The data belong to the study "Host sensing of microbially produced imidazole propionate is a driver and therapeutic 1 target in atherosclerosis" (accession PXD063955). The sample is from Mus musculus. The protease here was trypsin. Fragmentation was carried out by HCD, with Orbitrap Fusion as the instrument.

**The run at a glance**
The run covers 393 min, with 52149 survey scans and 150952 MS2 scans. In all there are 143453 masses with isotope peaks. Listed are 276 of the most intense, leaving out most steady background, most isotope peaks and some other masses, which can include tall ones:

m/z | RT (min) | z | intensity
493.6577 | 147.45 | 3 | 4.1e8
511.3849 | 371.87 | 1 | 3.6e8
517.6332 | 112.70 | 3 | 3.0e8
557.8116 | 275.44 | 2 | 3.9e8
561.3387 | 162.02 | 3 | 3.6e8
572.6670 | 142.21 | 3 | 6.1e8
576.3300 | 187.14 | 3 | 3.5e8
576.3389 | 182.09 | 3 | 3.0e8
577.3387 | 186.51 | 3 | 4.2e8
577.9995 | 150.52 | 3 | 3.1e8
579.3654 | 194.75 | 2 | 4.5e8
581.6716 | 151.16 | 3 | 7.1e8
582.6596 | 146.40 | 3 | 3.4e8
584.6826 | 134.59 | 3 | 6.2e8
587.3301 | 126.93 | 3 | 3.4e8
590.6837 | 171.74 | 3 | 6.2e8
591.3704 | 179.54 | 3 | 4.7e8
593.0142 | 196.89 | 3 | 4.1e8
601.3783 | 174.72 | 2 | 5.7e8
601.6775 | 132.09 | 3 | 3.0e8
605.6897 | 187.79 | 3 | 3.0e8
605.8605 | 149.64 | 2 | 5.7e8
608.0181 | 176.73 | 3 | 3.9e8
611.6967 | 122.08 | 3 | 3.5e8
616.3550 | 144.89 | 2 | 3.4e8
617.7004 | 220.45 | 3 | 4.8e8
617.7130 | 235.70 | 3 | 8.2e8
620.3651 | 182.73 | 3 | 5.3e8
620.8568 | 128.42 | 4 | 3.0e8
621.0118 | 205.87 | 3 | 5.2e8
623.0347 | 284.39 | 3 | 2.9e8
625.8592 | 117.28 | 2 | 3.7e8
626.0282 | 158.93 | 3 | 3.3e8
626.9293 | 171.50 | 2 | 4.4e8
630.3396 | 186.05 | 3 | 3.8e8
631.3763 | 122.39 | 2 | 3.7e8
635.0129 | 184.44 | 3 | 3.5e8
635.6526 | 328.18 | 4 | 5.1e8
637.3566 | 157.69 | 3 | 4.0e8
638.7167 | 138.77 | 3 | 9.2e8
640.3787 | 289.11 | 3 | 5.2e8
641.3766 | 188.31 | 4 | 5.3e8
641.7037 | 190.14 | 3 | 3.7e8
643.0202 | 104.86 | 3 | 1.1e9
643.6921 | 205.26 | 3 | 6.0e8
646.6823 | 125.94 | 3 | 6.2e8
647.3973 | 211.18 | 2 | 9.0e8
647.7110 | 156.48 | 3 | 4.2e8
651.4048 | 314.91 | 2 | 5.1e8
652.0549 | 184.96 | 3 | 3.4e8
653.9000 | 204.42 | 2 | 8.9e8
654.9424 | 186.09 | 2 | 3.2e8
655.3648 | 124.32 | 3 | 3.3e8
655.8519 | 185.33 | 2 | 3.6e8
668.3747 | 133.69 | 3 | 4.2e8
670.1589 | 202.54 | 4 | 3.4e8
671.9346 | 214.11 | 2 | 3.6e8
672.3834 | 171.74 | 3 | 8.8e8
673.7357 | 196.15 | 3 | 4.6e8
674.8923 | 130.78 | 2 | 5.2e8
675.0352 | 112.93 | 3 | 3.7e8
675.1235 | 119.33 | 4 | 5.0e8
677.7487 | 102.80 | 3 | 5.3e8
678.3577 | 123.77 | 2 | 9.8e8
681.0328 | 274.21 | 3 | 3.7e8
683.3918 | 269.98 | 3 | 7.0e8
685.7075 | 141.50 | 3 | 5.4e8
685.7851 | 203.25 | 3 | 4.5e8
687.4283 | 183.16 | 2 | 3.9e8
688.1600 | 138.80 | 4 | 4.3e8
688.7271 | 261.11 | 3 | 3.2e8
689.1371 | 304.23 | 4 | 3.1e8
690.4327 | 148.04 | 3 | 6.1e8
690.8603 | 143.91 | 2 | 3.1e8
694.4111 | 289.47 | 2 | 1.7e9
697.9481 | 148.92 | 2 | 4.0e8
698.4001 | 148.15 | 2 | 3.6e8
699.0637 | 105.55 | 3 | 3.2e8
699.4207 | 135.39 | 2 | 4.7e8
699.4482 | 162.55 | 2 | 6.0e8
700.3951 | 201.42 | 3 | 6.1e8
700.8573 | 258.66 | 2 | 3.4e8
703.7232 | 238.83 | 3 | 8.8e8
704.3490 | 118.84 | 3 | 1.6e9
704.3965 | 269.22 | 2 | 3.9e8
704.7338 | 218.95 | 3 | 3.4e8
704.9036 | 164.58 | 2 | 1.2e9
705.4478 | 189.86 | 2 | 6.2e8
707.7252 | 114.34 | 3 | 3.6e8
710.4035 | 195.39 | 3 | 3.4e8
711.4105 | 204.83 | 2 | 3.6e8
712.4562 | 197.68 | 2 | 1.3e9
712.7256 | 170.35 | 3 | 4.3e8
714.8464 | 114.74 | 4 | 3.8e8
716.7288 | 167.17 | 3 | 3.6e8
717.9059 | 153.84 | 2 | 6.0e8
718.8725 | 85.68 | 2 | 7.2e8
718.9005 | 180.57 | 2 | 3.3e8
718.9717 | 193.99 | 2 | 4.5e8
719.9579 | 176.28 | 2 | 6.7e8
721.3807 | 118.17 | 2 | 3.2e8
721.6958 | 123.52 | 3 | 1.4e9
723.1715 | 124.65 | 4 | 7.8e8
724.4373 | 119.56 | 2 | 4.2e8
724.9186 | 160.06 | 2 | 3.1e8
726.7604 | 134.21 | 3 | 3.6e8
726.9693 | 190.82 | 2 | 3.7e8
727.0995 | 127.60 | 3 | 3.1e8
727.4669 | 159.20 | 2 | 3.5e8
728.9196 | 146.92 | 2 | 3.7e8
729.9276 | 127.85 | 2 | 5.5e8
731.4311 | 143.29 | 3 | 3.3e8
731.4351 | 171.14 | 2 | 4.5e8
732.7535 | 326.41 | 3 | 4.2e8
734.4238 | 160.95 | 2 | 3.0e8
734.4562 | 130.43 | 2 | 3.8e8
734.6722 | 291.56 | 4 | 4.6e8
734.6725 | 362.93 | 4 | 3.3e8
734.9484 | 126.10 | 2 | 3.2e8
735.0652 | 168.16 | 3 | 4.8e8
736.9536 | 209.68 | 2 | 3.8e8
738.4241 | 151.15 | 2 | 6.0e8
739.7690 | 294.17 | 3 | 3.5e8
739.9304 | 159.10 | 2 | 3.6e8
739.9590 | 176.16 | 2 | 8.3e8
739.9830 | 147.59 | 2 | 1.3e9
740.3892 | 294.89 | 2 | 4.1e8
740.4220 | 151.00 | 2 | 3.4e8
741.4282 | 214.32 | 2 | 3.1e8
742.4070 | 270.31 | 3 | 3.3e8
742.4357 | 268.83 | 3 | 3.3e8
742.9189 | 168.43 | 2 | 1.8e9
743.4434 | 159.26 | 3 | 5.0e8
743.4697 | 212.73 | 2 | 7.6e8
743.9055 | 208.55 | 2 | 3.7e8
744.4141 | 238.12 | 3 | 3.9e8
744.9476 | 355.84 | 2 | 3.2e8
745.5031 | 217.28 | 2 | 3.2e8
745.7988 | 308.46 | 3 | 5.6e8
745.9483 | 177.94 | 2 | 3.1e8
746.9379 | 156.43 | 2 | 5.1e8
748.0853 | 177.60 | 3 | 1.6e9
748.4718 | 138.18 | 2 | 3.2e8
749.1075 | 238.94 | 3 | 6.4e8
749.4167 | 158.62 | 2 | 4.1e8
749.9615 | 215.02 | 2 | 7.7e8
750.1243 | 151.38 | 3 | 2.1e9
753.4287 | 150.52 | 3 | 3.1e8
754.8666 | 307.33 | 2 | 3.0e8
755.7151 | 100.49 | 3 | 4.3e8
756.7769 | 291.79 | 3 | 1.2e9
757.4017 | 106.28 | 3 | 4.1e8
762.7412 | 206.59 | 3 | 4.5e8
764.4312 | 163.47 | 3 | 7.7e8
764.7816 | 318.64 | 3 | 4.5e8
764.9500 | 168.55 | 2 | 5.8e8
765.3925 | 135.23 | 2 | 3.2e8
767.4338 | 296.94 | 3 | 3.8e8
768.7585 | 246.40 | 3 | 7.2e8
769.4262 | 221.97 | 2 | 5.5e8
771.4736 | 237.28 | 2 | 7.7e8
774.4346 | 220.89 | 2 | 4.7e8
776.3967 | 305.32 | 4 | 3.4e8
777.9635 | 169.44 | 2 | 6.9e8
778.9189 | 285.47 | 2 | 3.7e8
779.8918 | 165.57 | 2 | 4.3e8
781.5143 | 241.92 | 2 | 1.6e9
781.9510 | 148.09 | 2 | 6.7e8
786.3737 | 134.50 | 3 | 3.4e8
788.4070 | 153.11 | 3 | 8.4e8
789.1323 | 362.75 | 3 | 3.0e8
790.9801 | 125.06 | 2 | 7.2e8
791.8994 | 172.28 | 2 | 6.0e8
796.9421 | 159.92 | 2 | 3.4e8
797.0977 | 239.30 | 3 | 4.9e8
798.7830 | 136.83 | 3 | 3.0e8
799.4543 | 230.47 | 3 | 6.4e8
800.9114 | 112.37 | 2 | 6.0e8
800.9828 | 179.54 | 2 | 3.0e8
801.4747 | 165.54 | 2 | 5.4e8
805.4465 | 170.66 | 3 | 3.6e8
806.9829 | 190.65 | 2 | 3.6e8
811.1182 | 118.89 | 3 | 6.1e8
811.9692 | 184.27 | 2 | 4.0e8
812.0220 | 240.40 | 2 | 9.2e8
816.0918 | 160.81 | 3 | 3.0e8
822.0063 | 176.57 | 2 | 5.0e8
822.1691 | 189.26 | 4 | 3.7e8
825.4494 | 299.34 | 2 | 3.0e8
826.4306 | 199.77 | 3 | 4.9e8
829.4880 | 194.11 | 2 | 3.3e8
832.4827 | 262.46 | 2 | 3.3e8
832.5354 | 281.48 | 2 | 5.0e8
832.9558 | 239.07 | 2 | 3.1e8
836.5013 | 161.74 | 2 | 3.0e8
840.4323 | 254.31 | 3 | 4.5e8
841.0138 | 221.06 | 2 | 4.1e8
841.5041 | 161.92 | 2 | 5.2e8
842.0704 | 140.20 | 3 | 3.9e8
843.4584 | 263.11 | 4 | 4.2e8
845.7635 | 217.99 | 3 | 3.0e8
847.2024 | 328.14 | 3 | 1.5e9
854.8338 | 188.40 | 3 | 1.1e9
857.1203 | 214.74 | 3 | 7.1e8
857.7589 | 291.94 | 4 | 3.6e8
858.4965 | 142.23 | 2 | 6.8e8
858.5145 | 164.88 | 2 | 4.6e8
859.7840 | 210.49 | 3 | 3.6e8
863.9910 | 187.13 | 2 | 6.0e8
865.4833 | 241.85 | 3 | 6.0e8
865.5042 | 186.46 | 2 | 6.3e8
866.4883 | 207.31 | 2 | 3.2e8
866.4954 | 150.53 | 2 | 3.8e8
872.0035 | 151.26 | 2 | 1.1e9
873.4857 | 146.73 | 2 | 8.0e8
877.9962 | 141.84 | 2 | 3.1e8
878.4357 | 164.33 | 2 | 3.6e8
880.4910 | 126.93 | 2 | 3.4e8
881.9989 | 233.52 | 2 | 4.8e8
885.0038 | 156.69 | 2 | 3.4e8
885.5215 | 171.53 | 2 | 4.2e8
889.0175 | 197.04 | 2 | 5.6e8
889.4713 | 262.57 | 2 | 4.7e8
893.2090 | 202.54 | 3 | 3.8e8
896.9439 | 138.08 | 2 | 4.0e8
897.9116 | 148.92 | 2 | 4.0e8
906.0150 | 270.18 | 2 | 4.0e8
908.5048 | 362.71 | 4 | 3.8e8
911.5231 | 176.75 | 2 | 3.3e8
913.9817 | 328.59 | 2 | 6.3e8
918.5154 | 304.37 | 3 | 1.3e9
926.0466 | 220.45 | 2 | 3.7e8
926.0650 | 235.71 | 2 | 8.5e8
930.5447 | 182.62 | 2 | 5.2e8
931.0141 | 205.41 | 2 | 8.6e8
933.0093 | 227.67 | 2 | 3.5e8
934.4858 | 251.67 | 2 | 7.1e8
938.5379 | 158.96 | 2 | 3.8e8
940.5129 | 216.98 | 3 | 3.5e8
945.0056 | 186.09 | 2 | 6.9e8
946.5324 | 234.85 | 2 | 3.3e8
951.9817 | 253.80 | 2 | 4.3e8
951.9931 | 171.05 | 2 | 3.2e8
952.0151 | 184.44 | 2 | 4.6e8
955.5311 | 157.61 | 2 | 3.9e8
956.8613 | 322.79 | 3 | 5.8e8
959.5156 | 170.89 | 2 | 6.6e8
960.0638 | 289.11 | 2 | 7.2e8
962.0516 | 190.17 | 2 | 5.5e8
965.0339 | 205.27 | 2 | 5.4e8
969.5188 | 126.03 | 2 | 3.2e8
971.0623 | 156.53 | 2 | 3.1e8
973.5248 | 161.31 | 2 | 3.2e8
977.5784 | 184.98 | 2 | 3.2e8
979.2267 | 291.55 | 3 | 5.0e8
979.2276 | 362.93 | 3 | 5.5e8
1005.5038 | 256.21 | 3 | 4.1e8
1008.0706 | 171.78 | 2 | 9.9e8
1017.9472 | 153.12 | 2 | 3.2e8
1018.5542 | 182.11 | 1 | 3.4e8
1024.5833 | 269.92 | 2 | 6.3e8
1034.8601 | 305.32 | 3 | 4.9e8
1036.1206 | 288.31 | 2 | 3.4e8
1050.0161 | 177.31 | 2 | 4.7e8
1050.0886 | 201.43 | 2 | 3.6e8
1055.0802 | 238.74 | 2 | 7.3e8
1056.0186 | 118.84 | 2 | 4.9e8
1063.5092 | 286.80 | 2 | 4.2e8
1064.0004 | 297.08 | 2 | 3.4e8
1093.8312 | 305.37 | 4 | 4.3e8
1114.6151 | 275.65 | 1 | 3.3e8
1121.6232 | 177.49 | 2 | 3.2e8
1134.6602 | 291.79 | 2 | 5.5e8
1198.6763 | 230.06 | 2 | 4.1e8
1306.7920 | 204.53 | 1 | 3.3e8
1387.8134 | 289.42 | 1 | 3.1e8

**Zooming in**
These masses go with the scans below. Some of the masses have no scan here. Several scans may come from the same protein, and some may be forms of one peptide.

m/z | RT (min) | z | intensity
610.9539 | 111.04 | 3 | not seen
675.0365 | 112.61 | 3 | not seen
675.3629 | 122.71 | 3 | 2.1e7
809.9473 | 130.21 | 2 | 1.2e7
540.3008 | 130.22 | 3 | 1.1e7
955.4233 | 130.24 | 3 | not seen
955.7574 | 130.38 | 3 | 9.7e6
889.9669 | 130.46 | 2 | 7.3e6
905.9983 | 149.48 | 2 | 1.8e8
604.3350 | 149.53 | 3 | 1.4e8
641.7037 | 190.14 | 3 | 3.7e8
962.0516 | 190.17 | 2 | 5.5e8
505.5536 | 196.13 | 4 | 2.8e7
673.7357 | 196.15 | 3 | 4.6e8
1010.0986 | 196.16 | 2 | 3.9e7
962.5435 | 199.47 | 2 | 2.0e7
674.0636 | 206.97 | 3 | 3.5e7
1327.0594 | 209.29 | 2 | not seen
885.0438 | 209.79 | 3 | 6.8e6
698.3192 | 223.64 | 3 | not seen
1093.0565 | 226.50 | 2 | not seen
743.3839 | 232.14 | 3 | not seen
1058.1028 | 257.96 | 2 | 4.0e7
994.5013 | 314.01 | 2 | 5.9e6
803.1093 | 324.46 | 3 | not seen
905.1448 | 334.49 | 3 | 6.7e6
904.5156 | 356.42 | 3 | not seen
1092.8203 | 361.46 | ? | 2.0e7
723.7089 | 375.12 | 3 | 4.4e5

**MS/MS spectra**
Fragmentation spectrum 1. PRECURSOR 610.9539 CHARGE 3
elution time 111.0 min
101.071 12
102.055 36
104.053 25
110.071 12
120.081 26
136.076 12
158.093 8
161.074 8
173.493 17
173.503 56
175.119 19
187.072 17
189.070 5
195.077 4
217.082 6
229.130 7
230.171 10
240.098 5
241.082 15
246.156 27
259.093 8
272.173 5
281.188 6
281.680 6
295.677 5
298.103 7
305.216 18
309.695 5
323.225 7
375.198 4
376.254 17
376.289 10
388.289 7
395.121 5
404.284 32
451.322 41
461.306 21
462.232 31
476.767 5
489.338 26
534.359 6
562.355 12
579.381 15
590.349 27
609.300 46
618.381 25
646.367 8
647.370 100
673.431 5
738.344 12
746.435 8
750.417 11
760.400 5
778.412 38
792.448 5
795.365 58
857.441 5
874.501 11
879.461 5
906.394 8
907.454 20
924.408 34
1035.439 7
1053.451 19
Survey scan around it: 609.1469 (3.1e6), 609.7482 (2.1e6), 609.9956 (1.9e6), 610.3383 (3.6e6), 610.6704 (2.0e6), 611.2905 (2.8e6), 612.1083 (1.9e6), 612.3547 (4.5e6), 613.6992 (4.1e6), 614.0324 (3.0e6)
Assignments:
175.12  y1 +R
246.16  y2 +A
375.20  y3 +E
462.23  y4 +S
609.30  y5 +F
738.34  y6 +E
795.37  y7 +G
924.41  y8 +E
1053.45  y9 +E
404.28  b1 +[+304.2071]-V
461.31  b2 +G
590.35  b3 +E
647.37  b4 +G
778.41  b5 +M
907.45  b6 +E
158.09  y1-NH3
229.13  y2-NH3
906.39  y8-H2O
1035.44  y9-H2O
760.40  b5-H2O
376.29  a1
562.36  a3
750.42  a5
879.46  a6
161.07  internal GM-CO
187.07  internal GE
189.07  internal GM
217.08  internal SE
241.08  internal EE-H2O
259.09  internal EE
102.06  immonium E
104.05  immonium M
120.08  immonium F
305.22  whole tag
Candidates:
* [+304.2071]-VGEGMEEGEFSEAR, 0.99
Protein: Tubulin alpha-1A chain (Tuba1a, P68369) (or a close relative)

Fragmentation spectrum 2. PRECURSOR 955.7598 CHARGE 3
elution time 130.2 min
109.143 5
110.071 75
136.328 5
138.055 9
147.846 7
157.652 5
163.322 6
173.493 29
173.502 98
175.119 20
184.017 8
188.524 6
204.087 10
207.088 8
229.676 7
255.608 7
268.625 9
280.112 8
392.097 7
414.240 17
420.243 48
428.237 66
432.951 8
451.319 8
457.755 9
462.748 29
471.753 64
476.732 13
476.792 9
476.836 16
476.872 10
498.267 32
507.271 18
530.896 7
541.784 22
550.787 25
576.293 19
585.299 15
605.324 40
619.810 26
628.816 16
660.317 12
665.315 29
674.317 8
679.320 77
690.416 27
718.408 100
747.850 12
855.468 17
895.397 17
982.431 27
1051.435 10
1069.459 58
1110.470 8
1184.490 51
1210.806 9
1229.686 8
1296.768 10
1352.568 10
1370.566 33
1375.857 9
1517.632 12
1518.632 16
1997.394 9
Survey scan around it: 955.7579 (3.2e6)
Assignments:
175.12  y1 +R
679.32  y6
895.40  y8 +TD
982.43  y9 +S
1069.46  y10 +S
1184.49  y11 +D
1370.57  y12 +W
1517.63  y13 +F
420.24  b1 +[+304.2071]-N[+0.9840]
605.32  b4 +GAG
718.41  b5 +L
855.47  b6 +H
428.24  b6++
471.75  b7++ +S
507.27  b8++ +A
550.79  b9++ +S
674.32  b11++ +SC[+57.0215]
747.85  b12++ +F
1352.57  y12-H2O
462.75  b7-H2O++
498.27  b8-H2O++
541.78  b9-H2O++
585.30  b10-H2O++
665.32  b11-H2O++
690.42  a5
110.07  immonium H
1518.63  y13 isotope
Candidates:
* [+304.2071]-N[+0.9840]GAGLHSASSC[+57.0215]FWDSSTDGSC[+57.0215]TVR via the M+1 peak, 0.90
Protein: Dynein light chain Tctex-type 1 (Dynlt1, P51807)

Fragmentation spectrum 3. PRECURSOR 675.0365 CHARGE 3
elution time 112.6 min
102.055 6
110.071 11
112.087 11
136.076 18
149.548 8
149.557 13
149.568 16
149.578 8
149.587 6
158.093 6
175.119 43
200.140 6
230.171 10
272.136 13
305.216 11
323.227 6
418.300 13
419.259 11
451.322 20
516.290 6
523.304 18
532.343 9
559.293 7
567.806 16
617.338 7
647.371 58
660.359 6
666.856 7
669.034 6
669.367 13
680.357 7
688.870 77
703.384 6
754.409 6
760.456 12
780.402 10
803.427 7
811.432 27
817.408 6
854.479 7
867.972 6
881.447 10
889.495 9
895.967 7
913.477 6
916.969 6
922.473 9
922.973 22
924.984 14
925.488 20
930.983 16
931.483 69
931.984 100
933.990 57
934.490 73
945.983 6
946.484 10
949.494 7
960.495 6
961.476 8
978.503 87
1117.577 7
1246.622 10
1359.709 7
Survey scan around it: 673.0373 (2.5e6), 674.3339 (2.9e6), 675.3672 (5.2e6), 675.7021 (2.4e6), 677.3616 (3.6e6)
Assignments:
175.12  y1 +R
516.29  y4 +NLN
617.34  y5 +T
780.40  y6 +Y
881.45  y7 +T
978.50  y8 +P
567.81  y9++ +R
688.87  y11++ +IE
419.26  b1 +[+304.2071]-N
532.34  b2 +L
647.37  b3 +D
760.46  b4 +I
889.50  b5 +E
523.30  b6++ +R
754.41  b10++
811.43  b11++ +N
867.97  b12++ +L
158.09  y1-NH3
272.14  y2-NH3
960.50  y8-H2O
961.48  y8-NH3
1117.58  y9-NH3
559.29  y9-NH3++
1246.62  y10-NH3
1359.71  y11-NH3
680.36  y11-NH3++
669.03  p-H2O+++
669.37  p-NH3+++
102.06  immonium E
112.09  immonium R-NH3
136.08  immonium Y
305.22  whole tag
Candidates:
* [+304.2071]-NLDIERPTYTNLNR, 0.99
Protein: Tubulin alpha-1A chain (Tuba1a, P68369) (or a close relative)

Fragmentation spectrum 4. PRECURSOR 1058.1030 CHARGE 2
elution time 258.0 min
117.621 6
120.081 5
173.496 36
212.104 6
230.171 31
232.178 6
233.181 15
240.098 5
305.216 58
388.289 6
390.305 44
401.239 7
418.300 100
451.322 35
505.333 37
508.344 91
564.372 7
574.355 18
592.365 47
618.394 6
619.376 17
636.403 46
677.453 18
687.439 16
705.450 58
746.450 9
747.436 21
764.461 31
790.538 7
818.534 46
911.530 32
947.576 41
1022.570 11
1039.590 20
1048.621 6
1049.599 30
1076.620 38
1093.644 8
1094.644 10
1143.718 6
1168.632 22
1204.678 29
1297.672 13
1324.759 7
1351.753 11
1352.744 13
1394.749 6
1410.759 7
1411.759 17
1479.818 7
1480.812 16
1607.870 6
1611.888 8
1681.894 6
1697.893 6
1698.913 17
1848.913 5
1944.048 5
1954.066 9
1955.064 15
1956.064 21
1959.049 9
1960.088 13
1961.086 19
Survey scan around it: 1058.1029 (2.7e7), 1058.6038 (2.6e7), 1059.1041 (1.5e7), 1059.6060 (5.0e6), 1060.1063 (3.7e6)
Assignments:
451.32  y1 +K[+304.2071]
508.34  y2 +G
636.40  y3 +Q
764.46  y4 +Q
911.53  y5 +F
1039.59  y6 +Q
1168.63  y7 +E
1297.67  y8 +E
1410.76  y9 +L
418.30  b1 +[+304.2071]-I
505.33  b2 +S
592.37  b3 +S
705.45  b4 +L
818.53  b5 +L
947.58  b6 +E
1076.62  b7 +E
1204.68  b8 +Q
1351.75  b9 +F
1479.82  b10 +Q
1607.87  b11 +Q
618.39  y3-H2O
619.38  y3-NH3
746.45  y4-H2O
747.44  y4-NH3
1022.57  y6-NH3
574.36  b3-H2O
687.44  b4-H2O
390.31  a1
564.37  a3
677.45  a4
790.54  a5
1048.62  a7
1049.60  p-NH3++
401.24  internal SSLL
120.08  immonium F
305.22  whole tag
Candidates:
* [+304.2071]-ISSLLEEQFQQGK[+304.2071], 0.99
Protein: Small ribosomal subunit protein eS8 (Rps8, P62242)

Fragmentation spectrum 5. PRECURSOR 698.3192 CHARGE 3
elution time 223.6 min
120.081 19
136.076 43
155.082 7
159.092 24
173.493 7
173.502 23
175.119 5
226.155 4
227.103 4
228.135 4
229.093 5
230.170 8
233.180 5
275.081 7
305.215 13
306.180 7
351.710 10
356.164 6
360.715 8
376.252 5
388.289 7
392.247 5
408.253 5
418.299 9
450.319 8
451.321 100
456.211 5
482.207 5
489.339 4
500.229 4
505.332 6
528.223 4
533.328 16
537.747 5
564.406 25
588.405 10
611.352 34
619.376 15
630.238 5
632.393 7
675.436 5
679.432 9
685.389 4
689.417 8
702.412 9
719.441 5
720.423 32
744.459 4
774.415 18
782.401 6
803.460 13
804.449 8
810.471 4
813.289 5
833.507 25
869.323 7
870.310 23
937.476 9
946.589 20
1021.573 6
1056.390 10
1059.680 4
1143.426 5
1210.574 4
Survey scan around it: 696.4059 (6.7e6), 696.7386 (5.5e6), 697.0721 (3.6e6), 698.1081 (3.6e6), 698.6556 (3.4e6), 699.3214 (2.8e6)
Assignments: none made
Candidates: unidentified

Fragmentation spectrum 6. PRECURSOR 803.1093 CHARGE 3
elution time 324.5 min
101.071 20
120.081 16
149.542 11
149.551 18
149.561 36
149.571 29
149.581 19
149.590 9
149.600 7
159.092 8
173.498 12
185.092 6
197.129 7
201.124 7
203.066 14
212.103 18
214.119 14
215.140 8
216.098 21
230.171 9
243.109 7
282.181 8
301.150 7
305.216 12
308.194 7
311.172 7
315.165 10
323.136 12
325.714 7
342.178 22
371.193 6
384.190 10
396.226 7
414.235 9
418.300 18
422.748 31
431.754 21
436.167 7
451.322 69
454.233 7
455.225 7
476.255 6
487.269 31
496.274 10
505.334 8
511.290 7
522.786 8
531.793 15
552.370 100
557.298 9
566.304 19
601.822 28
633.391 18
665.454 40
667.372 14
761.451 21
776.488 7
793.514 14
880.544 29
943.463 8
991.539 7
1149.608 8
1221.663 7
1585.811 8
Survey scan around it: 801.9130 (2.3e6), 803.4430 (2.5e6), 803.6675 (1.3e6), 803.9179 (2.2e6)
Assignments:
451.32  y1 +K[+304.2071]
552.37  y2 +T
665.45  y3 +L
793.51  y4 +Q
880.54  y5 +S
214.12  b2 +VN
342.18  b3 +Q
943.46  b8
776.49  y4-NH3
315.17  internal TNV
371.19  internal LEQ
101.07  immonium Q
159.09  immonium W
305.22  whole tag
Candidates:
* VNQWTTNVLEQTLSQLTK[+304.2071], 0.90
Protein: Dynein light chain Tctex-type 1 (Dynlt1, P51807)

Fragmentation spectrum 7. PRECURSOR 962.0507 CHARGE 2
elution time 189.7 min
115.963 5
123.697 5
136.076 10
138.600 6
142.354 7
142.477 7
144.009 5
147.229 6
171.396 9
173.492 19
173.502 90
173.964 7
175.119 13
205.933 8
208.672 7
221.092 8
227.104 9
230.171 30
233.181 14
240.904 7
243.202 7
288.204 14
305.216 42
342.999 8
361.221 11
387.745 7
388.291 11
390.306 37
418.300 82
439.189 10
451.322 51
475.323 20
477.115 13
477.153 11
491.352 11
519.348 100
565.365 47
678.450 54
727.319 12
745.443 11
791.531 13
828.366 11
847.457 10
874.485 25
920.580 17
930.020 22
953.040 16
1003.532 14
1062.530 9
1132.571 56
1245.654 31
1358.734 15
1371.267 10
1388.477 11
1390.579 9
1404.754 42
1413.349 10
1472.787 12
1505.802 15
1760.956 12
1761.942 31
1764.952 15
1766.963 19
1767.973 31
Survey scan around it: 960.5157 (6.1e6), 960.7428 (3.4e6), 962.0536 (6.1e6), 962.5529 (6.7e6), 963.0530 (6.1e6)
Assignments:
451.32  y1 +K[+304.2071]
565.37  y2 +N
678.45  y3 +L
791.53  y4 +I
920.58  y5 +E
1404.75  y9
1505.80  y10 +T
418.30  b1 +[+304.2071]-L
519.35  b2 +T
745.44  b4 +PE
874.49  b5 +E
1003.53  b6 +E
1132.57  b7 +E
1245.65  b8 +I
1358.73  b9 +L
1472.79  b10 +N
390.31  a1
491.35  a2
953.04  p-H2O++
227.10  internal PE
727.32  internal PEEEEI
305.22  whole tag
Candidates:
* [+304.2071]-LTPEEEEILNK[+304.2071], 0.99
Protein: Small ribosomal subunit protein eS8 (Rps8, P62242)

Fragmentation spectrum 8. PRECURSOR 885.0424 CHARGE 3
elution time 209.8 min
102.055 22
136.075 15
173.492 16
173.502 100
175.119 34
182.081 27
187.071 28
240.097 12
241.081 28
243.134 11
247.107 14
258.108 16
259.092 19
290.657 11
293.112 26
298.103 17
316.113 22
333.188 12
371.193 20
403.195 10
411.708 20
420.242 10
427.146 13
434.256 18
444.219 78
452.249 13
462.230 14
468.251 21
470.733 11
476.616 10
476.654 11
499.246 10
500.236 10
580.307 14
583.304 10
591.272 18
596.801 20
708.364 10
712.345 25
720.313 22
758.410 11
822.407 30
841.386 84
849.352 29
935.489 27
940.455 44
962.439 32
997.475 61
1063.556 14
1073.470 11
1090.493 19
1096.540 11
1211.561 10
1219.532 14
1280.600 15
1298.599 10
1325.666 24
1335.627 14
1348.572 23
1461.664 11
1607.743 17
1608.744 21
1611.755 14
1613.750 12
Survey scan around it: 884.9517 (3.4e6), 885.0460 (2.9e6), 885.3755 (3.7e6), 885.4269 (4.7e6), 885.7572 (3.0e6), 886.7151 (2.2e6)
Assignments:
182.08  y1 +Y
420.24  b1 +[+304.2071]-D
583.30  b2 +Y
712.35  b3 +E
841.39  b4 +E
940.46  b5 +V
997.48  b6 +G
1096.54  b7 +V
1211.56  b8 +D
1298.60  b9 +S
293.11  y2-H2O
1280.60  b9-H2O
298.10  internal EGE-H2O
316.11  internal EGE
371.19  internal VGVD
102.06  immonium E
136.08  immonium Y
Candidates:
* [+304.2071]-DYEEVGVDSVEGEGEEEGEEY, 0.99
Protein: Tubulin alpha-1A chain (Tuba1a, P68369) (or a close relative)
Looks chimeric with: [+304.2071]-M[+15.9949]QQNIQELEEQLEEEESAR [z=3] - y1 175.12, y3 333.19, y4 462.23, b2 580.31, y5 591.27, b3 708.36, y6 720.31, b4 822.41, y7 849.35, b5 935.49, y8 962.44, y9 1090.49, y10 1219.53, y11 1348.57, y12 1461.66

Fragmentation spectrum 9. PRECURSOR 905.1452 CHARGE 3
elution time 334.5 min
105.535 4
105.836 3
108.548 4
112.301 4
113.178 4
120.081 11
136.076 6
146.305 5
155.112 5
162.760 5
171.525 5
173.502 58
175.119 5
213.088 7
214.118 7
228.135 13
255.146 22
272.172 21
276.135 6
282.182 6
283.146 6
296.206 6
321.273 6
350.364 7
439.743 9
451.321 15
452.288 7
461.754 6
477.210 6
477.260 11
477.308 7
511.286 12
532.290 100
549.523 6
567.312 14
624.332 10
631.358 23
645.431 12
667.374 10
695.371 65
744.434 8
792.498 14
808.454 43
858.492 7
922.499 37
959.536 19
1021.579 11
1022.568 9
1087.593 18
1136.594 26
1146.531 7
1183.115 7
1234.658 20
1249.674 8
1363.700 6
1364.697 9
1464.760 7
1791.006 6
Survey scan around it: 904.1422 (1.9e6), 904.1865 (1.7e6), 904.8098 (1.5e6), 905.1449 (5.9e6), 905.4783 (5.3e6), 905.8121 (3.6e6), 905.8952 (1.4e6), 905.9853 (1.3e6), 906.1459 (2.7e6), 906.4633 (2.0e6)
Assignments:
175.12  y1 +R
272.17  y2 +P
532.29  y4 +PY
631.36  y5 +V
744.43  y6 +L
858.49  y7 +N
959.54  y8 +T
1087.59  y9 +Q
1234.66  y10 +F
1363.70  y11 +E
1464.76  y12 +T
452.29  b1 +[+304.2071]-F
567.31  b2 +D
624.33  b3 +G
695.37  b4 +A
808.45  b5 +L
922.50  b6 +N
1021.58  b7 +V
1136.59  b8 +D
1249.67  b9 +L
255.15  y2-NH3
667.37  a4
214.12  internal NV
228.14  internal LN
276.14  internal FQ
120.08  immonium F
136.08  immonium Y
1364.70  y11 isotope
Candidates:
* [+304.2071]-FDGALNVDLTEFQTNLVPYPR, 0.99
Protein: Tubulin alpha-1A chain (Tuba1a, P68369) (or a close relative)

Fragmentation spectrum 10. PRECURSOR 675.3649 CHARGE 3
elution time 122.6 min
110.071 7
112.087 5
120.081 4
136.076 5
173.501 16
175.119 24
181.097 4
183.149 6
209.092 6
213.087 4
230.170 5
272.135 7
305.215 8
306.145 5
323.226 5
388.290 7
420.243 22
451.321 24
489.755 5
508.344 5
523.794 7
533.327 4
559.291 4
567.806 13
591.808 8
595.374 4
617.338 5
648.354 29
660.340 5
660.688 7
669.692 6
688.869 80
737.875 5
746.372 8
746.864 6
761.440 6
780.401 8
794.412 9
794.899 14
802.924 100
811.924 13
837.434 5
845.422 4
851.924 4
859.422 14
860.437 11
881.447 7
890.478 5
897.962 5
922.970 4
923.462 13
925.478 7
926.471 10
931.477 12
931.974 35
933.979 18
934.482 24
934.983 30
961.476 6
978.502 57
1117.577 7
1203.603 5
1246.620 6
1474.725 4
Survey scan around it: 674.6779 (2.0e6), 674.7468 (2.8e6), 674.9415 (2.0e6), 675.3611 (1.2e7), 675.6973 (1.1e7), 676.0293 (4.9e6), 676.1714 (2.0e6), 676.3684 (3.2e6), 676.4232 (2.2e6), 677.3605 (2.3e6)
Compared with scan 3, this peptide measures about 0.99 Da heavier. Recurring here: scan 3's y1, y5, y6, y7, y8, y9++ and y11++. Shifted by that mass: scan 3's b1 to 420.24, b2 to 533.33, b3 to 648.35, b4 to 761.44, b5 to 890.48.
Assignments:
175.12  y1 +R
617.34  y5
780.40  y6 +Y
881.45  y7 +T
978.50  y8 +P
489.76  y8++
567.81  y9++ +R
688.87  y11++ +IE
802.92  y13++ +LD
420.24  b1 +[+304.2071]-N[+0.9840]
533.33  b2 +L
648.35  b3 +D
761.44  b4 +I
890.48  b5 +E
523.79  b6++ +R
811.92  b11++
925.48  b13++ +LN
272.14  y2-NH3
961.48  y8-NH3
1117.58  y9-NH3
559.29  y9-NH3++
1246.62  y10-NH3
1474.73  y12-NH3
737.88  y12-NH3++
794.41  y13-NH3++
669.69  p-NH3+++
112.09  immonium R-NH3
136.08  immonium Y
305.22  whole tag
Candidates:
* [+304.2071]-N[+0.9840]LDIERPTYTNLNR, 0.99
Protein: Tubulin alpha-1A chain (Tuba1a, P68369) (or a close relative)

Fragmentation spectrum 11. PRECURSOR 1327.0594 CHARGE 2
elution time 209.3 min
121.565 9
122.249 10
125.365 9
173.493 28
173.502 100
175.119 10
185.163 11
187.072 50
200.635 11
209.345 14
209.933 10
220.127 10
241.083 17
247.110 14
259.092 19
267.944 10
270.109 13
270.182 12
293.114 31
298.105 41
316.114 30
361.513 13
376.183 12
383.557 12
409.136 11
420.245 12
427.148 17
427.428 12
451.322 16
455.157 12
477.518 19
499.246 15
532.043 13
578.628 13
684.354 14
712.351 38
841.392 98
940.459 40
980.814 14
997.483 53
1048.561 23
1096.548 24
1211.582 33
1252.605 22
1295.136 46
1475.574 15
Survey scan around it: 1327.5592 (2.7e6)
The same neutral mass as scan 8, at another charge and at about the same time. Recurring here: that scan's b1, b3, b4, b5, b6, b7 and b8.
Assignments:
420.25  b1 +[+304.2071]-D
712.35  b3 +YE
841.39  b4 +E
940.46  b5 +V
997.48  b6 +G
1096.55  b7 +V
1211.58  b8 +D
293.11  y2-H2O
684.35  a3
298.11  internal EGE-H2O
316.11  internal EGE
Candidates:
* [+304.2071]-DYEEVGVDSVEGEGEEEGEEY, 0.90
Protein: Tubulin alpha-1A chain (Tuba1a, P68369) (or a close relative)

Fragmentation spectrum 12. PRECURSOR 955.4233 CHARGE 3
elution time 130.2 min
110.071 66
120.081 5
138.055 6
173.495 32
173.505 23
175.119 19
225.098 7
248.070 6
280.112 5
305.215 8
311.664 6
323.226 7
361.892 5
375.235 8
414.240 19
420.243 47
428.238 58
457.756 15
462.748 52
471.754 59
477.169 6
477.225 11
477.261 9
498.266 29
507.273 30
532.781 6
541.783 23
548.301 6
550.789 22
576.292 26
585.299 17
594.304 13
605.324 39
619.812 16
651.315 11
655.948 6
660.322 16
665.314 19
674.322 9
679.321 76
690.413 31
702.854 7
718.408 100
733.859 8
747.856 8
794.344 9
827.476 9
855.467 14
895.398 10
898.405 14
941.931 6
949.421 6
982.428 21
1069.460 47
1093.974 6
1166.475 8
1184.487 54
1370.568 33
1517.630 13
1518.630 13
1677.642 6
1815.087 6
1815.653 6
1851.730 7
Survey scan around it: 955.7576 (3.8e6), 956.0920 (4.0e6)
Assignments:
175.12  y1 +R
375.24  y3 +TV
679.32  y6 +GSC[+57.0215]
794.34  y7 +D
895.40  y8 +T
982.43  y9 +S
1069.46  y10 +S
1184.49  y11 +D
1370.57  y12 +W
1517.63  y13 +F
1851.73  y16 +SSC[+57.0215]
420.24  b1 +[+304.2071]-N[+0.9840]
477.26  b2 +G
548.30  b3 +A
605.32  b4 +G
718.41  b5 +L
855.47  b6 +H
428.24  b6++
471.75  b7++ +S
507.27  b8++ +A
550.79  b9++ +S
594.30  b10++ +S
674.32  b11++ +C[+57.0215]
747.86  b12++ +F
898.41  b14++ +WD
941.93  b15++ +S
1166.48  y11-H2O
462.75  b7-H2O++
498.27  b8-H2O++
541.78  b9-H2O++
585.30  b10-H2O++
665.31  b11-H2O++
690.41  a5
827.48  a6
949.42  p-H2O+++
225.10  internal HS
248.07  internal SC[+57.0215]
110.07  immonium H
120.08  immonium F
305.22  whole tag
1518.63  y13 isotope
Candidates:
* [+304.2071]-N[+0.9840]GAGLHSASSC[+57.0215]FWDSSTDGSC[+57.0215]TVR, 0.99
Protein: Dynein light chain Tctex-type 1 (Dynlt1, P51807)

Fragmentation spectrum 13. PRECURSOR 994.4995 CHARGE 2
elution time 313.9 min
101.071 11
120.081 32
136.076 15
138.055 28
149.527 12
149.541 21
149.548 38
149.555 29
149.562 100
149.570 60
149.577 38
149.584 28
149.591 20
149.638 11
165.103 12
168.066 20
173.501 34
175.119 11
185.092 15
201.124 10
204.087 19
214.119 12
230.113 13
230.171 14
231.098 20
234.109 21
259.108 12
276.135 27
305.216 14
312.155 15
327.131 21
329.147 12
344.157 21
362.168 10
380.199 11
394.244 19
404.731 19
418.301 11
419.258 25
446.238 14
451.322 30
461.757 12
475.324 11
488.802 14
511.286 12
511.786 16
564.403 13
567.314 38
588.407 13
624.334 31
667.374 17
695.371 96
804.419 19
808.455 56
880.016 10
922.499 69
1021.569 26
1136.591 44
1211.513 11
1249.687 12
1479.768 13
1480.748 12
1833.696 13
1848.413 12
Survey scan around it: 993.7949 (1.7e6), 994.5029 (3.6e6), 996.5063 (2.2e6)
Against scan 9, the neutral mass is about 725.43 Da lighter. The peaks in common include that scan's b2, b3, b4, b5, b6, b7, b8 and b9. Shifted by that mass: that scan's y8 to 234.11 (y2 here), y9 to 362.17 (y3 here).
Assignments:
234.11  y2 +TN
362.17  y3 +Q
567.31  b2 +[+304.2071]-FD
624.33  b3 +G
695.37  b4 +A
808.46  b5 +L
922.50  b6 +N
1021.57  b7 +V
1136.59  b8 +D
1249.69  b9 +L
1479.77  b11 +TE
344.16  y3-H2O
667.37  a4
329.15  internal NVD
101.07  immonium Q
120.08  immonium F
305.22  whole tag
Candidates:
* [+304.2071]-FDGALNVDLTEFQTN, 0.99
Protein: Tubulin alpha-1A chain (Tuba1a, P68369) (or a close relative)

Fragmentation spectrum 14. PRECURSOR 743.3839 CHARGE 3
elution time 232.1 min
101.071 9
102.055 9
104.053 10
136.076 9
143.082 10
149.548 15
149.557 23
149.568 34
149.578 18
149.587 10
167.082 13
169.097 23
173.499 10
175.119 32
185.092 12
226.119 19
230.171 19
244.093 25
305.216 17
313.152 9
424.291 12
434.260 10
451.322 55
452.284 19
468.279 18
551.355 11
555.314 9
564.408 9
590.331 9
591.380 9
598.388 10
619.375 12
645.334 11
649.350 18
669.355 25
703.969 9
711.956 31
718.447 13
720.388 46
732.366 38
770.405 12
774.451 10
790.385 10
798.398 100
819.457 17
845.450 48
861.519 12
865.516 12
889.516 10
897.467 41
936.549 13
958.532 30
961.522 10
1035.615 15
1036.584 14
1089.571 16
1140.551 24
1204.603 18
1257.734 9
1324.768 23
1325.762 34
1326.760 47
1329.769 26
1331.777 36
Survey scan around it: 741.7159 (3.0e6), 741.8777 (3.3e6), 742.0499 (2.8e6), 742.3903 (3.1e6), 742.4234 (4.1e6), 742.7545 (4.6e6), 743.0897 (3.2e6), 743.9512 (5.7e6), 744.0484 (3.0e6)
Assignments: none made
Candidates: no peptide assigned

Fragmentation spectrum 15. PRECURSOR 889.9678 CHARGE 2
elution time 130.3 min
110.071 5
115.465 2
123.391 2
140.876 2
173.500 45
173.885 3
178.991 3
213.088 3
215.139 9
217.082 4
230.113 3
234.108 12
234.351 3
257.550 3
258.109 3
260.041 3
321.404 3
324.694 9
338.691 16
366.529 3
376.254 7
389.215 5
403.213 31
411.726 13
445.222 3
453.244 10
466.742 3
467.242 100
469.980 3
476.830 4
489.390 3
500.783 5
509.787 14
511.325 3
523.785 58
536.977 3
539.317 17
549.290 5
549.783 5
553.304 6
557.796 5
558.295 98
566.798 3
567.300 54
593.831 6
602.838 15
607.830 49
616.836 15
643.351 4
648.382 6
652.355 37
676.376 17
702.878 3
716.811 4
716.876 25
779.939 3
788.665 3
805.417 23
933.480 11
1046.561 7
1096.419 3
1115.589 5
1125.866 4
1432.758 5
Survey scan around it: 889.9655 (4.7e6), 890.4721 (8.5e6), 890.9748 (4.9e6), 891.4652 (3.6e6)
Assignments:
234.11  y2 +TN
376.25  b1 +[+304.2071]-A
539.32  b2 +Y
676.38  b3 +H
805.42  b4 +E
933.48  b5 +Q
1046.56  b6 +L
523.79  b6++
567.30  b7++ +S
616.84  b8++ +V
652.36  b9++ +A
716.88  b10++ +E
217.08  y2-NH3
1115.59  b7-H2O
558.30  b7-H2O++
607.83  b8-H2O++
643.35  b9-H2O++
511.33  a2
648.38  a3
215.14  internal IT
230.11  internal EQ-CO
258.11  internal EQ
110.07  immonium H
Candidates:
* [+304.2071]-AYHEQLSVAEITN, 0.99
Protein: Tubulin alpha-1A chain (Tuba1a, P68369) (or a close relative)

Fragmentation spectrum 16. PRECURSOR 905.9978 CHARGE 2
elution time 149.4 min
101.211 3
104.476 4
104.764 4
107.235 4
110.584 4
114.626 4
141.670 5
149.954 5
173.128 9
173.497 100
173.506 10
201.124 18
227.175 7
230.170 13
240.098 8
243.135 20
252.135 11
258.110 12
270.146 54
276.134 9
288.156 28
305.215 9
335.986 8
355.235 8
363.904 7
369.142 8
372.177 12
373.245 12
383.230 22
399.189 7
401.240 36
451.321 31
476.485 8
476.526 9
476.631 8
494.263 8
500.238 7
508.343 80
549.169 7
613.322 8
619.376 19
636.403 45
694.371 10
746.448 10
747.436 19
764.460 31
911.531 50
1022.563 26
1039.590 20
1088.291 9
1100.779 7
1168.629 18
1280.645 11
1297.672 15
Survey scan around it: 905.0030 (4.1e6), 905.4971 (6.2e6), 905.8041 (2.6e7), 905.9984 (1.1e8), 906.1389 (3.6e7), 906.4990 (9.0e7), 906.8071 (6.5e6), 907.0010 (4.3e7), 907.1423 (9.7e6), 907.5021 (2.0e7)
Relative to scan 4, the neutral mass is about 304.21 Da lighter. Recurring here: that scan's y1, y2, y3, y4, y5, y6, y7 and y8. Shifted by that mass: scan 4's b2 to 201.12, b3 to 288.16, b4 to 401.24.
Assignments:
451.32  y1 +K[+304.2071]
508.34  y2 +G
636.40  y3 +Q
764.46  y4 +Q
911.53  y5 +F
1039.59  y6 +Q
1168.63  y7 +E
1297.67  y8 +E
201.12  b2 +IS
288.16  b3 +S
401.24  b4 +L
619.38  y3-NH3
746.45  y4-H2O
747.44  y4-NH3
1022.56  y6-NH3
1280.65  y8-NH3
270.15  b3-H2O
383.23  b4-H2O
173.13  a2
373.25  a4
227.18  internal LL
240.10  internal EQ-H2O
243.14  internal LE
258.11  internal EQ
276.13  internal QF
372.18  internal LEE
500.24  internal LEEQ
305.22  whole tag
Candidates:
* ISSLLEEQFQQGK[+304.2071], 0.99
Protein: Small ribosomal subunit protein eS8 (Rps8, P62242)

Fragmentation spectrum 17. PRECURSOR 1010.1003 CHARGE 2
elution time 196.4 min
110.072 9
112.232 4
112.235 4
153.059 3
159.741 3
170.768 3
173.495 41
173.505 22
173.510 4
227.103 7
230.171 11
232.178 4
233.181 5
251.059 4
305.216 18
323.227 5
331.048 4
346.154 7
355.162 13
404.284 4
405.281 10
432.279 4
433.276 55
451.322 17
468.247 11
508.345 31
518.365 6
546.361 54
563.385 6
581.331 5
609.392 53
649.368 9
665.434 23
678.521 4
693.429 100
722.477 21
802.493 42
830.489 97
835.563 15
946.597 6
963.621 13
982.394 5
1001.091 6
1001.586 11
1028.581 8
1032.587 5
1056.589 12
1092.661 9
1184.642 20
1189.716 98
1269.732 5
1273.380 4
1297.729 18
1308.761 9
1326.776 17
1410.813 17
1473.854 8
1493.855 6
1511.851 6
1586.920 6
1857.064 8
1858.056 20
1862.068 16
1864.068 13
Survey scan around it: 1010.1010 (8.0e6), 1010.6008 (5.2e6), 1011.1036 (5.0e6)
Assignments:
451.32  y1 +K[+304.2071]
508.35  y2 +G
609.39  y3 +T
722.48  y4 +I
835.56  y5 +L
963.62  y6 +Q
1092.66  y7 +E
1189.72  y8 +P
1326.78  y9 +H
1473.85  y10 +F
1586.92  y11 +L
433.28  b1 +[+304.2071]-Q
546.36  b2 +L
693.43  b3 +F
830.49  b4 +H
1056.59  b6 +PE
1184.64  b7 +Q
1297.73  b8 +L
649.37  b8++
1410.81  b9 +I
1511.85  b10 +T
946.60  y6-NH3
1308.76  y9-H2O
1493.86  b10-H2O
405.28  a1
518.37  a2
665.43  a3
802.49  a4
1269.73  a8
1001.09  p-H2O++
1001.59  p-NH3++
227.10  internal PE
355.16  internal PEQ
468.25  internal PEQL
581.33  internal PEQLI
110.07  immonium H
305.22  whole tag
Candidates:
* [+304.2071]-QLFHPEQLITGK[+304.2071], 0.99
Protein: Tubulin alpha-1A chain (Tuba1a, P68369) (or a close relative)

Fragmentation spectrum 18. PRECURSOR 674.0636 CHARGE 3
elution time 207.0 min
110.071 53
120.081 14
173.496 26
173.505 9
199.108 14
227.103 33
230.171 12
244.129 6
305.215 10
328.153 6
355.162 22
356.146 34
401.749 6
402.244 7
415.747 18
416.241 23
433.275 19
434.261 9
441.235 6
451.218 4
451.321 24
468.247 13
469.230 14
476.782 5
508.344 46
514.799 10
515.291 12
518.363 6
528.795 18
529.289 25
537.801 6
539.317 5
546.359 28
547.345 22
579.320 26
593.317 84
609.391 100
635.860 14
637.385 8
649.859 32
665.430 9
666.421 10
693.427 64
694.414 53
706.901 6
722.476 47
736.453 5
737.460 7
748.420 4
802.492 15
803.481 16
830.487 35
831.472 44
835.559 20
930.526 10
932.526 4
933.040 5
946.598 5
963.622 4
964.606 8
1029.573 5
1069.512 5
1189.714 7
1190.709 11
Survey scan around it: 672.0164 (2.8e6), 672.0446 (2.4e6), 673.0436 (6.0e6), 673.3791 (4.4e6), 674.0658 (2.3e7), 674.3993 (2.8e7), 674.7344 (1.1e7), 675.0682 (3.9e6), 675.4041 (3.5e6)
Compared with scan 17, this peptide measures about 0.98 Da heavier. The peaks in common include scan 17's y1, y2, y3, y4, y5, y6 and y8. Moved by the same mass, divided by the ion's charge: that scan's b1 to 434.26, b2 to 547.35, b3 to 694.41, b4 to 831.47, b8++ to 649.86.
Assignments:
451.32  y1 +K[+304.2071]
508.34  y2 +G
609.39  y3 +T
722.48  y4 +I
835.56  y5 +L
963.62  y6 +Q
1189.71  y8 +PE
434.26  b1 +[+304.2071]-Q[+0.9840]
547.35  b2 +L
694.41  b3 +F
831.47  b4 +H
416.24  b4++
529.29  b6++ +PE
593.32  b7++ +Q
649.86  b8++ +L
946.60  y6-NH3
748.42  b10-NH3++
666.42  a3
803.48  a4
199.11  internal PE-CO
227.10  internal PE
355.16  internal PEQ
468.25  internal PEQL
110.07  immonium H
120.08  immonium F
305.22  whole tag
Candidates:
* [+304.2071]-Q[+0.9840]LFHPEQLITGK[+304.2071], 0.60
* [+304.2071]-QLFHPEQ[+0.9840]LITGK[+304.2071], 0.30
Protein: Tubulin alpha-1A chain (Tuba1a, P68369) (or a close relative)

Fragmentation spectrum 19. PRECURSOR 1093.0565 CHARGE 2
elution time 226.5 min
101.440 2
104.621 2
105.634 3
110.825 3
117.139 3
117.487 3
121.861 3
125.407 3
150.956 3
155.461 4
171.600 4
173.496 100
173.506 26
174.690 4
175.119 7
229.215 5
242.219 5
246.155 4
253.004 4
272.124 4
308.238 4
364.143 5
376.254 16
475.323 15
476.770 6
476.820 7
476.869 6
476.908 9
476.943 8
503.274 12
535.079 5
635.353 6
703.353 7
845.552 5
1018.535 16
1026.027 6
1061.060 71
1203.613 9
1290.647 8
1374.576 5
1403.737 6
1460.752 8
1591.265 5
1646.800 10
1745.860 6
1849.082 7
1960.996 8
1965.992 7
Assignments:
175.12  y1 +R
246.16  y2 +A
503.27  y4 +AW
703.35  y6 +AE
1203.61  y11
1290.65  y12 +S
1403.74  y13 +L
376.25  b1 +[+304.2071]-A
475.32  b2 +V
635.35  b3 +C[+57.0215]
1646.80  y15-CH4SO
1745.86  y16-CH4SO
1061.06  p-CH4SO++
Candidates:
* [+304.2071]-AVC[+57.0215]M[+15.9949]LSNTTAIAEAWAR, 0.99
Protein: Tubulin alpha-1A chain (Tuba1a, P68369) (or a close relative)

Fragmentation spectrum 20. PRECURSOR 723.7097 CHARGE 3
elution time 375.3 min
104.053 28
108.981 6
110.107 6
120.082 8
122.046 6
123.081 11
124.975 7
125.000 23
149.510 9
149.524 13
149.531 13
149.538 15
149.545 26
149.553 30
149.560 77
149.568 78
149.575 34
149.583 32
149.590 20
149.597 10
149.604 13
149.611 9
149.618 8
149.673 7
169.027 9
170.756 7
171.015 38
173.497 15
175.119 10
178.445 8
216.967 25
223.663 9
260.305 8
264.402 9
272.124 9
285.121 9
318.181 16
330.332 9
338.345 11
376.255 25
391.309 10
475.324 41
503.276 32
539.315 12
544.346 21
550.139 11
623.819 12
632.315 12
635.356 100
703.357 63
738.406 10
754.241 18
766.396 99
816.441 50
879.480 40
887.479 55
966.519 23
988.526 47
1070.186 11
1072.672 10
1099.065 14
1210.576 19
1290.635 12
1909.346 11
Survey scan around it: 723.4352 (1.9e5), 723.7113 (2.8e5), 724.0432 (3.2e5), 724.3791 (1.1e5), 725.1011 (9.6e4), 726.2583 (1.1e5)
Compared with scan 19, this peptide measures about 15.99 Da lighter. Shared peaks include scan 19's b1, b2, b3, y1, y4 and y6.
Assignments:
175.12  y1 +R
503.28  y4 +AWA
632.32  y5 +E
703.36  y6 +A
816.44  y7 +I
887.48  y8 +A
988.53  y9 +T
376.26  b1 +[+304.2071]-A
475.32  b2 +V
635.36  b3 +C[+57.0215]
766.40  b4 +M
879.48  b5 +L
966.52  b6 +S
738.41  a4
272.12  internal AEA
104.05  immonium M
Candidates:
* [+304.2071]-AVC[+57.0215]MLSNTTAIAEAWAR, 0.99
Protein: Tubulin alpha-1A chain (Tuba1a, P68369) (or a close relative)

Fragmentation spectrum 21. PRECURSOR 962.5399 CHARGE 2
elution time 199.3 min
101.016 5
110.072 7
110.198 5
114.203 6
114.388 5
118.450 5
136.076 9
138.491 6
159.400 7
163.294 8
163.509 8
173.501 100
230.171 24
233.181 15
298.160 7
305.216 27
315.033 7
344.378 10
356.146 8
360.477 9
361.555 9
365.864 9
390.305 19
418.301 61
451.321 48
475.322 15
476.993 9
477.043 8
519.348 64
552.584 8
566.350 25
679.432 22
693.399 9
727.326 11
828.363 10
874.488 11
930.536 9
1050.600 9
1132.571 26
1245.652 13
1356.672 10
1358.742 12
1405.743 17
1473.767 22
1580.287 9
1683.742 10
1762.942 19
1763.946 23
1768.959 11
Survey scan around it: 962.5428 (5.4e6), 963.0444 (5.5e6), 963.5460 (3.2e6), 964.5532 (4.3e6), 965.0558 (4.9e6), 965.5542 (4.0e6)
Against scan 7, this peptide measures about 0.98 Da heavier. Recurring here: that scan's b1, b2, b5, b7, b8, b9 and y1. Shifted by that mass: that scan's b10 to 1473.77, y2 to 566.35, y3 to 679.43, y9 to 1405.74.
Assignments:
451.32  y1 +K[+304.2071]
566.35  y2 +N[+0.9840]
679.43  y3 +L
1050.60  y6 +EEI
1405.74  y9 +PEE
418.30  b1 +[+304.2071]-L
519.35  b2 +T
874.49  b5 +PEE
1132.57  b7 +EE
1245.65  b8 +I
1358.74  b9 +L
1473.77  b10 +N[+0.9840]
390.31  a1
356.15  internal PEE
305.22  whole tag
Candidates:
* [+304.2071]-LTPEEEEILN[+0.9840]K[+304.2071], 0.99
Protein: Small ribosomal subunit protein eS8 (Rps8, P62242)

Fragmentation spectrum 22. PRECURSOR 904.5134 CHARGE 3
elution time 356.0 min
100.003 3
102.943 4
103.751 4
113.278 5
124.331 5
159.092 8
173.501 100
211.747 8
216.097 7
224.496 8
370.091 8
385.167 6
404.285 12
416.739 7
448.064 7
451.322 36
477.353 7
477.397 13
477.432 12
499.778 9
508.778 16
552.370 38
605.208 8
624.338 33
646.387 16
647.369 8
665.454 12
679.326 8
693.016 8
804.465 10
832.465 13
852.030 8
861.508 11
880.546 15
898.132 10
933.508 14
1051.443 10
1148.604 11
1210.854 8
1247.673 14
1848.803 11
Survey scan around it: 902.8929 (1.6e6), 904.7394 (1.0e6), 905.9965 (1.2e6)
Against scan 6, the neutral mass is about 304.21 Da heavier. Shared peaks include scan 6's y1, y2, y3 and y5. Shifted by that mass: scan 6's b3 to 646.39, b8 to 1247.67.
Assignments:
451.32  y1 +K[+304.2071]
552.37  y2 +T
665.45  y3 +L
880.55  y5 +SQ
404.29  b1 +[+304.2071]-V
646.39  b3 +NQ
832.47  b4 +W
933.51  b5 +T
1148.60  b7 +TN
1247.67  b8 +V
159.09  immonium W
Candidates:
* [+304.2071]-VNQWTTNVLEQTLSQLTK[+304.2071], 0.99
Protein: Dynein light chain Tctex-type 1 (Dynlt1, P51807)

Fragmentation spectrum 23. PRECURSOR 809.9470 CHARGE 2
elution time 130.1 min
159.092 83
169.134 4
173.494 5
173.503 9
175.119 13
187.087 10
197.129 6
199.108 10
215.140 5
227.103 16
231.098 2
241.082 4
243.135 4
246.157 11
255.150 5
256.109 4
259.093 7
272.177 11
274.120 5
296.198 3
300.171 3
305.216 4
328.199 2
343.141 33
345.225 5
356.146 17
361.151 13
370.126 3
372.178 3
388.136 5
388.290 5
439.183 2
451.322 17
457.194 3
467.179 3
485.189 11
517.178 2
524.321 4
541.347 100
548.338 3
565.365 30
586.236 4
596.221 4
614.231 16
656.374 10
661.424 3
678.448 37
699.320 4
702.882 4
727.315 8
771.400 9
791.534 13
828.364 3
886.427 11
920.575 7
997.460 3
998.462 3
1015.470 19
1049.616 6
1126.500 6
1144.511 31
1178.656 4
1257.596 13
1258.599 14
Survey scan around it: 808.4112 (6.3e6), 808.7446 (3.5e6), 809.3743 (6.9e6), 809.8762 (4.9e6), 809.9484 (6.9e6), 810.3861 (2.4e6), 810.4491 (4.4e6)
Relative to scan 7, this peptide measures about 304.21 Da lighter. The peaks in common include that scan's y1, y2, y3, y4 and y5. Moved by the same mass: scan 7's b2 to 215.14, b6 to 699.32, b7 to 828.36.
Assignments:
451.32  y1 +K[+304.2071]
565.37  y2 +N
678.45  y3 +L
791.53  y4 +I
920.58  y5 +E
1049.62  y6 +E
1178.66  y7 +E
702.88  y9++ +PE
215.14  b2 +LT
699.32  b6
828.36  b7 +E
548.34  y2-NH3
661.42  y3-NH3
197.13  b2-H2O
305.22  whole tag
Candidates:
* LTPEEEEILNK[+304.2071], 0.99
Protein: Small ribosomal subunit protein eS8 (Rps8, P62242)

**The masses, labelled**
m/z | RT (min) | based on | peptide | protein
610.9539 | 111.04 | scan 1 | [+304.2071]-VGEGMEEGEFSEAR | Tuba1a (or a close relative)
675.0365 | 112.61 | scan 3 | [+304.2071]-NLDIERPTYTNLNR | Tuba1a (or a close relative)
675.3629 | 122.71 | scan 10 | [+304.2071]-N[+0.9840]LDIERPTYTNLNR | Tuba1a (or a close relative)
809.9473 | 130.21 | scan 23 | LTPEEEEILNK[+304.2071] | Rps8
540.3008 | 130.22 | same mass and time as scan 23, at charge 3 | LTPEEEEILNK[+304.2071] | Rps8
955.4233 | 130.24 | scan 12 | [+304.2071]-N[+0.9840]GAGLHSASSC[+57.0215]FWDSSTDGSC[+57.0215]TVR | Dynlt1
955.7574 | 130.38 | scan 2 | [+304.2071]-N[+0.9840]GAGLHSASSC[+57.0215]FWDSSTDGSC[+57.0215]TVR via the M+1 peak | Dynlt1
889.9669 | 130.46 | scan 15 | [+304.2071]-AYHEQLSVAEITN | Tuba1a (or a close relative)
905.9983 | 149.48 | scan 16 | ISSLLEEQFQQGK[+304.2071] | Rps8
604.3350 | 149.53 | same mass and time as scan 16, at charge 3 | ISSLLEEQFQQGK[+304.2071] | Rps8
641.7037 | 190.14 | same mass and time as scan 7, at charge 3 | [+304.2071]-LTPEEEEILNK[+304.2071] | Rps8
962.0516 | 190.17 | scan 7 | [+304.2071]-LTPEEEEILNK[+304.2071] | Rps8
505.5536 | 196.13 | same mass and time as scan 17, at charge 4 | [+304.2071]-QLFHPEQLITGK[+304.2071] | Tuba1a (or a close relative)
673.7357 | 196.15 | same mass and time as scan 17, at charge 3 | [+304.2071]-QLFHPEQLITGK[+304.2071] | Tuba1a (or a close relative)
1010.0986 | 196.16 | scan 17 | [+304.2071]-QLFHPEQLITGK[+304.2071] | Tuba1a (or a close relative)
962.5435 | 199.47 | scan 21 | [+304.2071]-LTPEEEEILN[+0.9840]K[+304.2071] | Rps8
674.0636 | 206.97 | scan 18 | [+304.2071]-Q[+0.9840]LFHPEQLITGK[+304.2071] (site uncertain) | Tuba1a (or a close relative)
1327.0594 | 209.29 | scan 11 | [+304.2071]-DYEEVGVDSVEGEGEEEGEEY | Tuba1a (or a close relative)
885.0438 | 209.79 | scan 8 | [+304.2071]-DYEEVGVDSVEGEGEEEGEEY | Tuba1a (or a close relative)
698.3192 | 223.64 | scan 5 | unknown | -
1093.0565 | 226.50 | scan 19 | [+304.2071]-AVC[+57.0215]M[+15.9949]LSNTTAIAEAWAR | Tuba1a (or a close relative)
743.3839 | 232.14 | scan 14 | unknown | -
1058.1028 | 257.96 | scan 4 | [+304.2071]-ISSLLEEQFQQGK[+304.2071] | Rps8
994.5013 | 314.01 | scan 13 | [+304.2071]-FDGALNVDLTEFQTN | Tuba1a (or a close relative)
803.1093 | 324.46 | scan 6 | VNQWTTNVLEQTLSQLTK[+304.2071] | Dynlt1
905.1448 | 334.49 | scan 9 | [+304.2071]-FDGALNVDLTEFQTNLVPYPR | Tuba1a (or a close relative)
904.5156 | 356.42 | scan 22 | [+304.2071]-VNQWTTNVLEQTLSQLTK[+304.2071] | Dynlt1
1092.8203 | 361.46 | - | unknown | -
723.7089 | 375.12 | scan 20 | [+304.2071]-AVC[+57.0215]MLSNTTAIAEAWAR | Tuba1a (or a close relative)

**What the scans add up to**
- Scans 1, 3, 8, 9, 10, 11, 13, 15, 17, 18, 19 and 20: 8 peptides of Tubulin alpha-1A chain (Tuba1a, P68369). These scans cover residues 85-96, 216-229, 244-264, 281-293, 374-390, 409-422 and 431-451 of its 451 residues. Each could also come from a close relative.
- Scans 2, 6, 12 and 22: 2 peptides of Dynein light chain Tctex-type 1 (Dynlt1, P51807). These scans cover residues 39-56 and 73-96 of its 113 residues.
- Scans 4, 7, 16, 21 and 23: 2 peptides of Small ribosomal subunit protein eS8 (Rps8, P62242). These scans cover residues 129-139 and 158-170 of its 208 residues.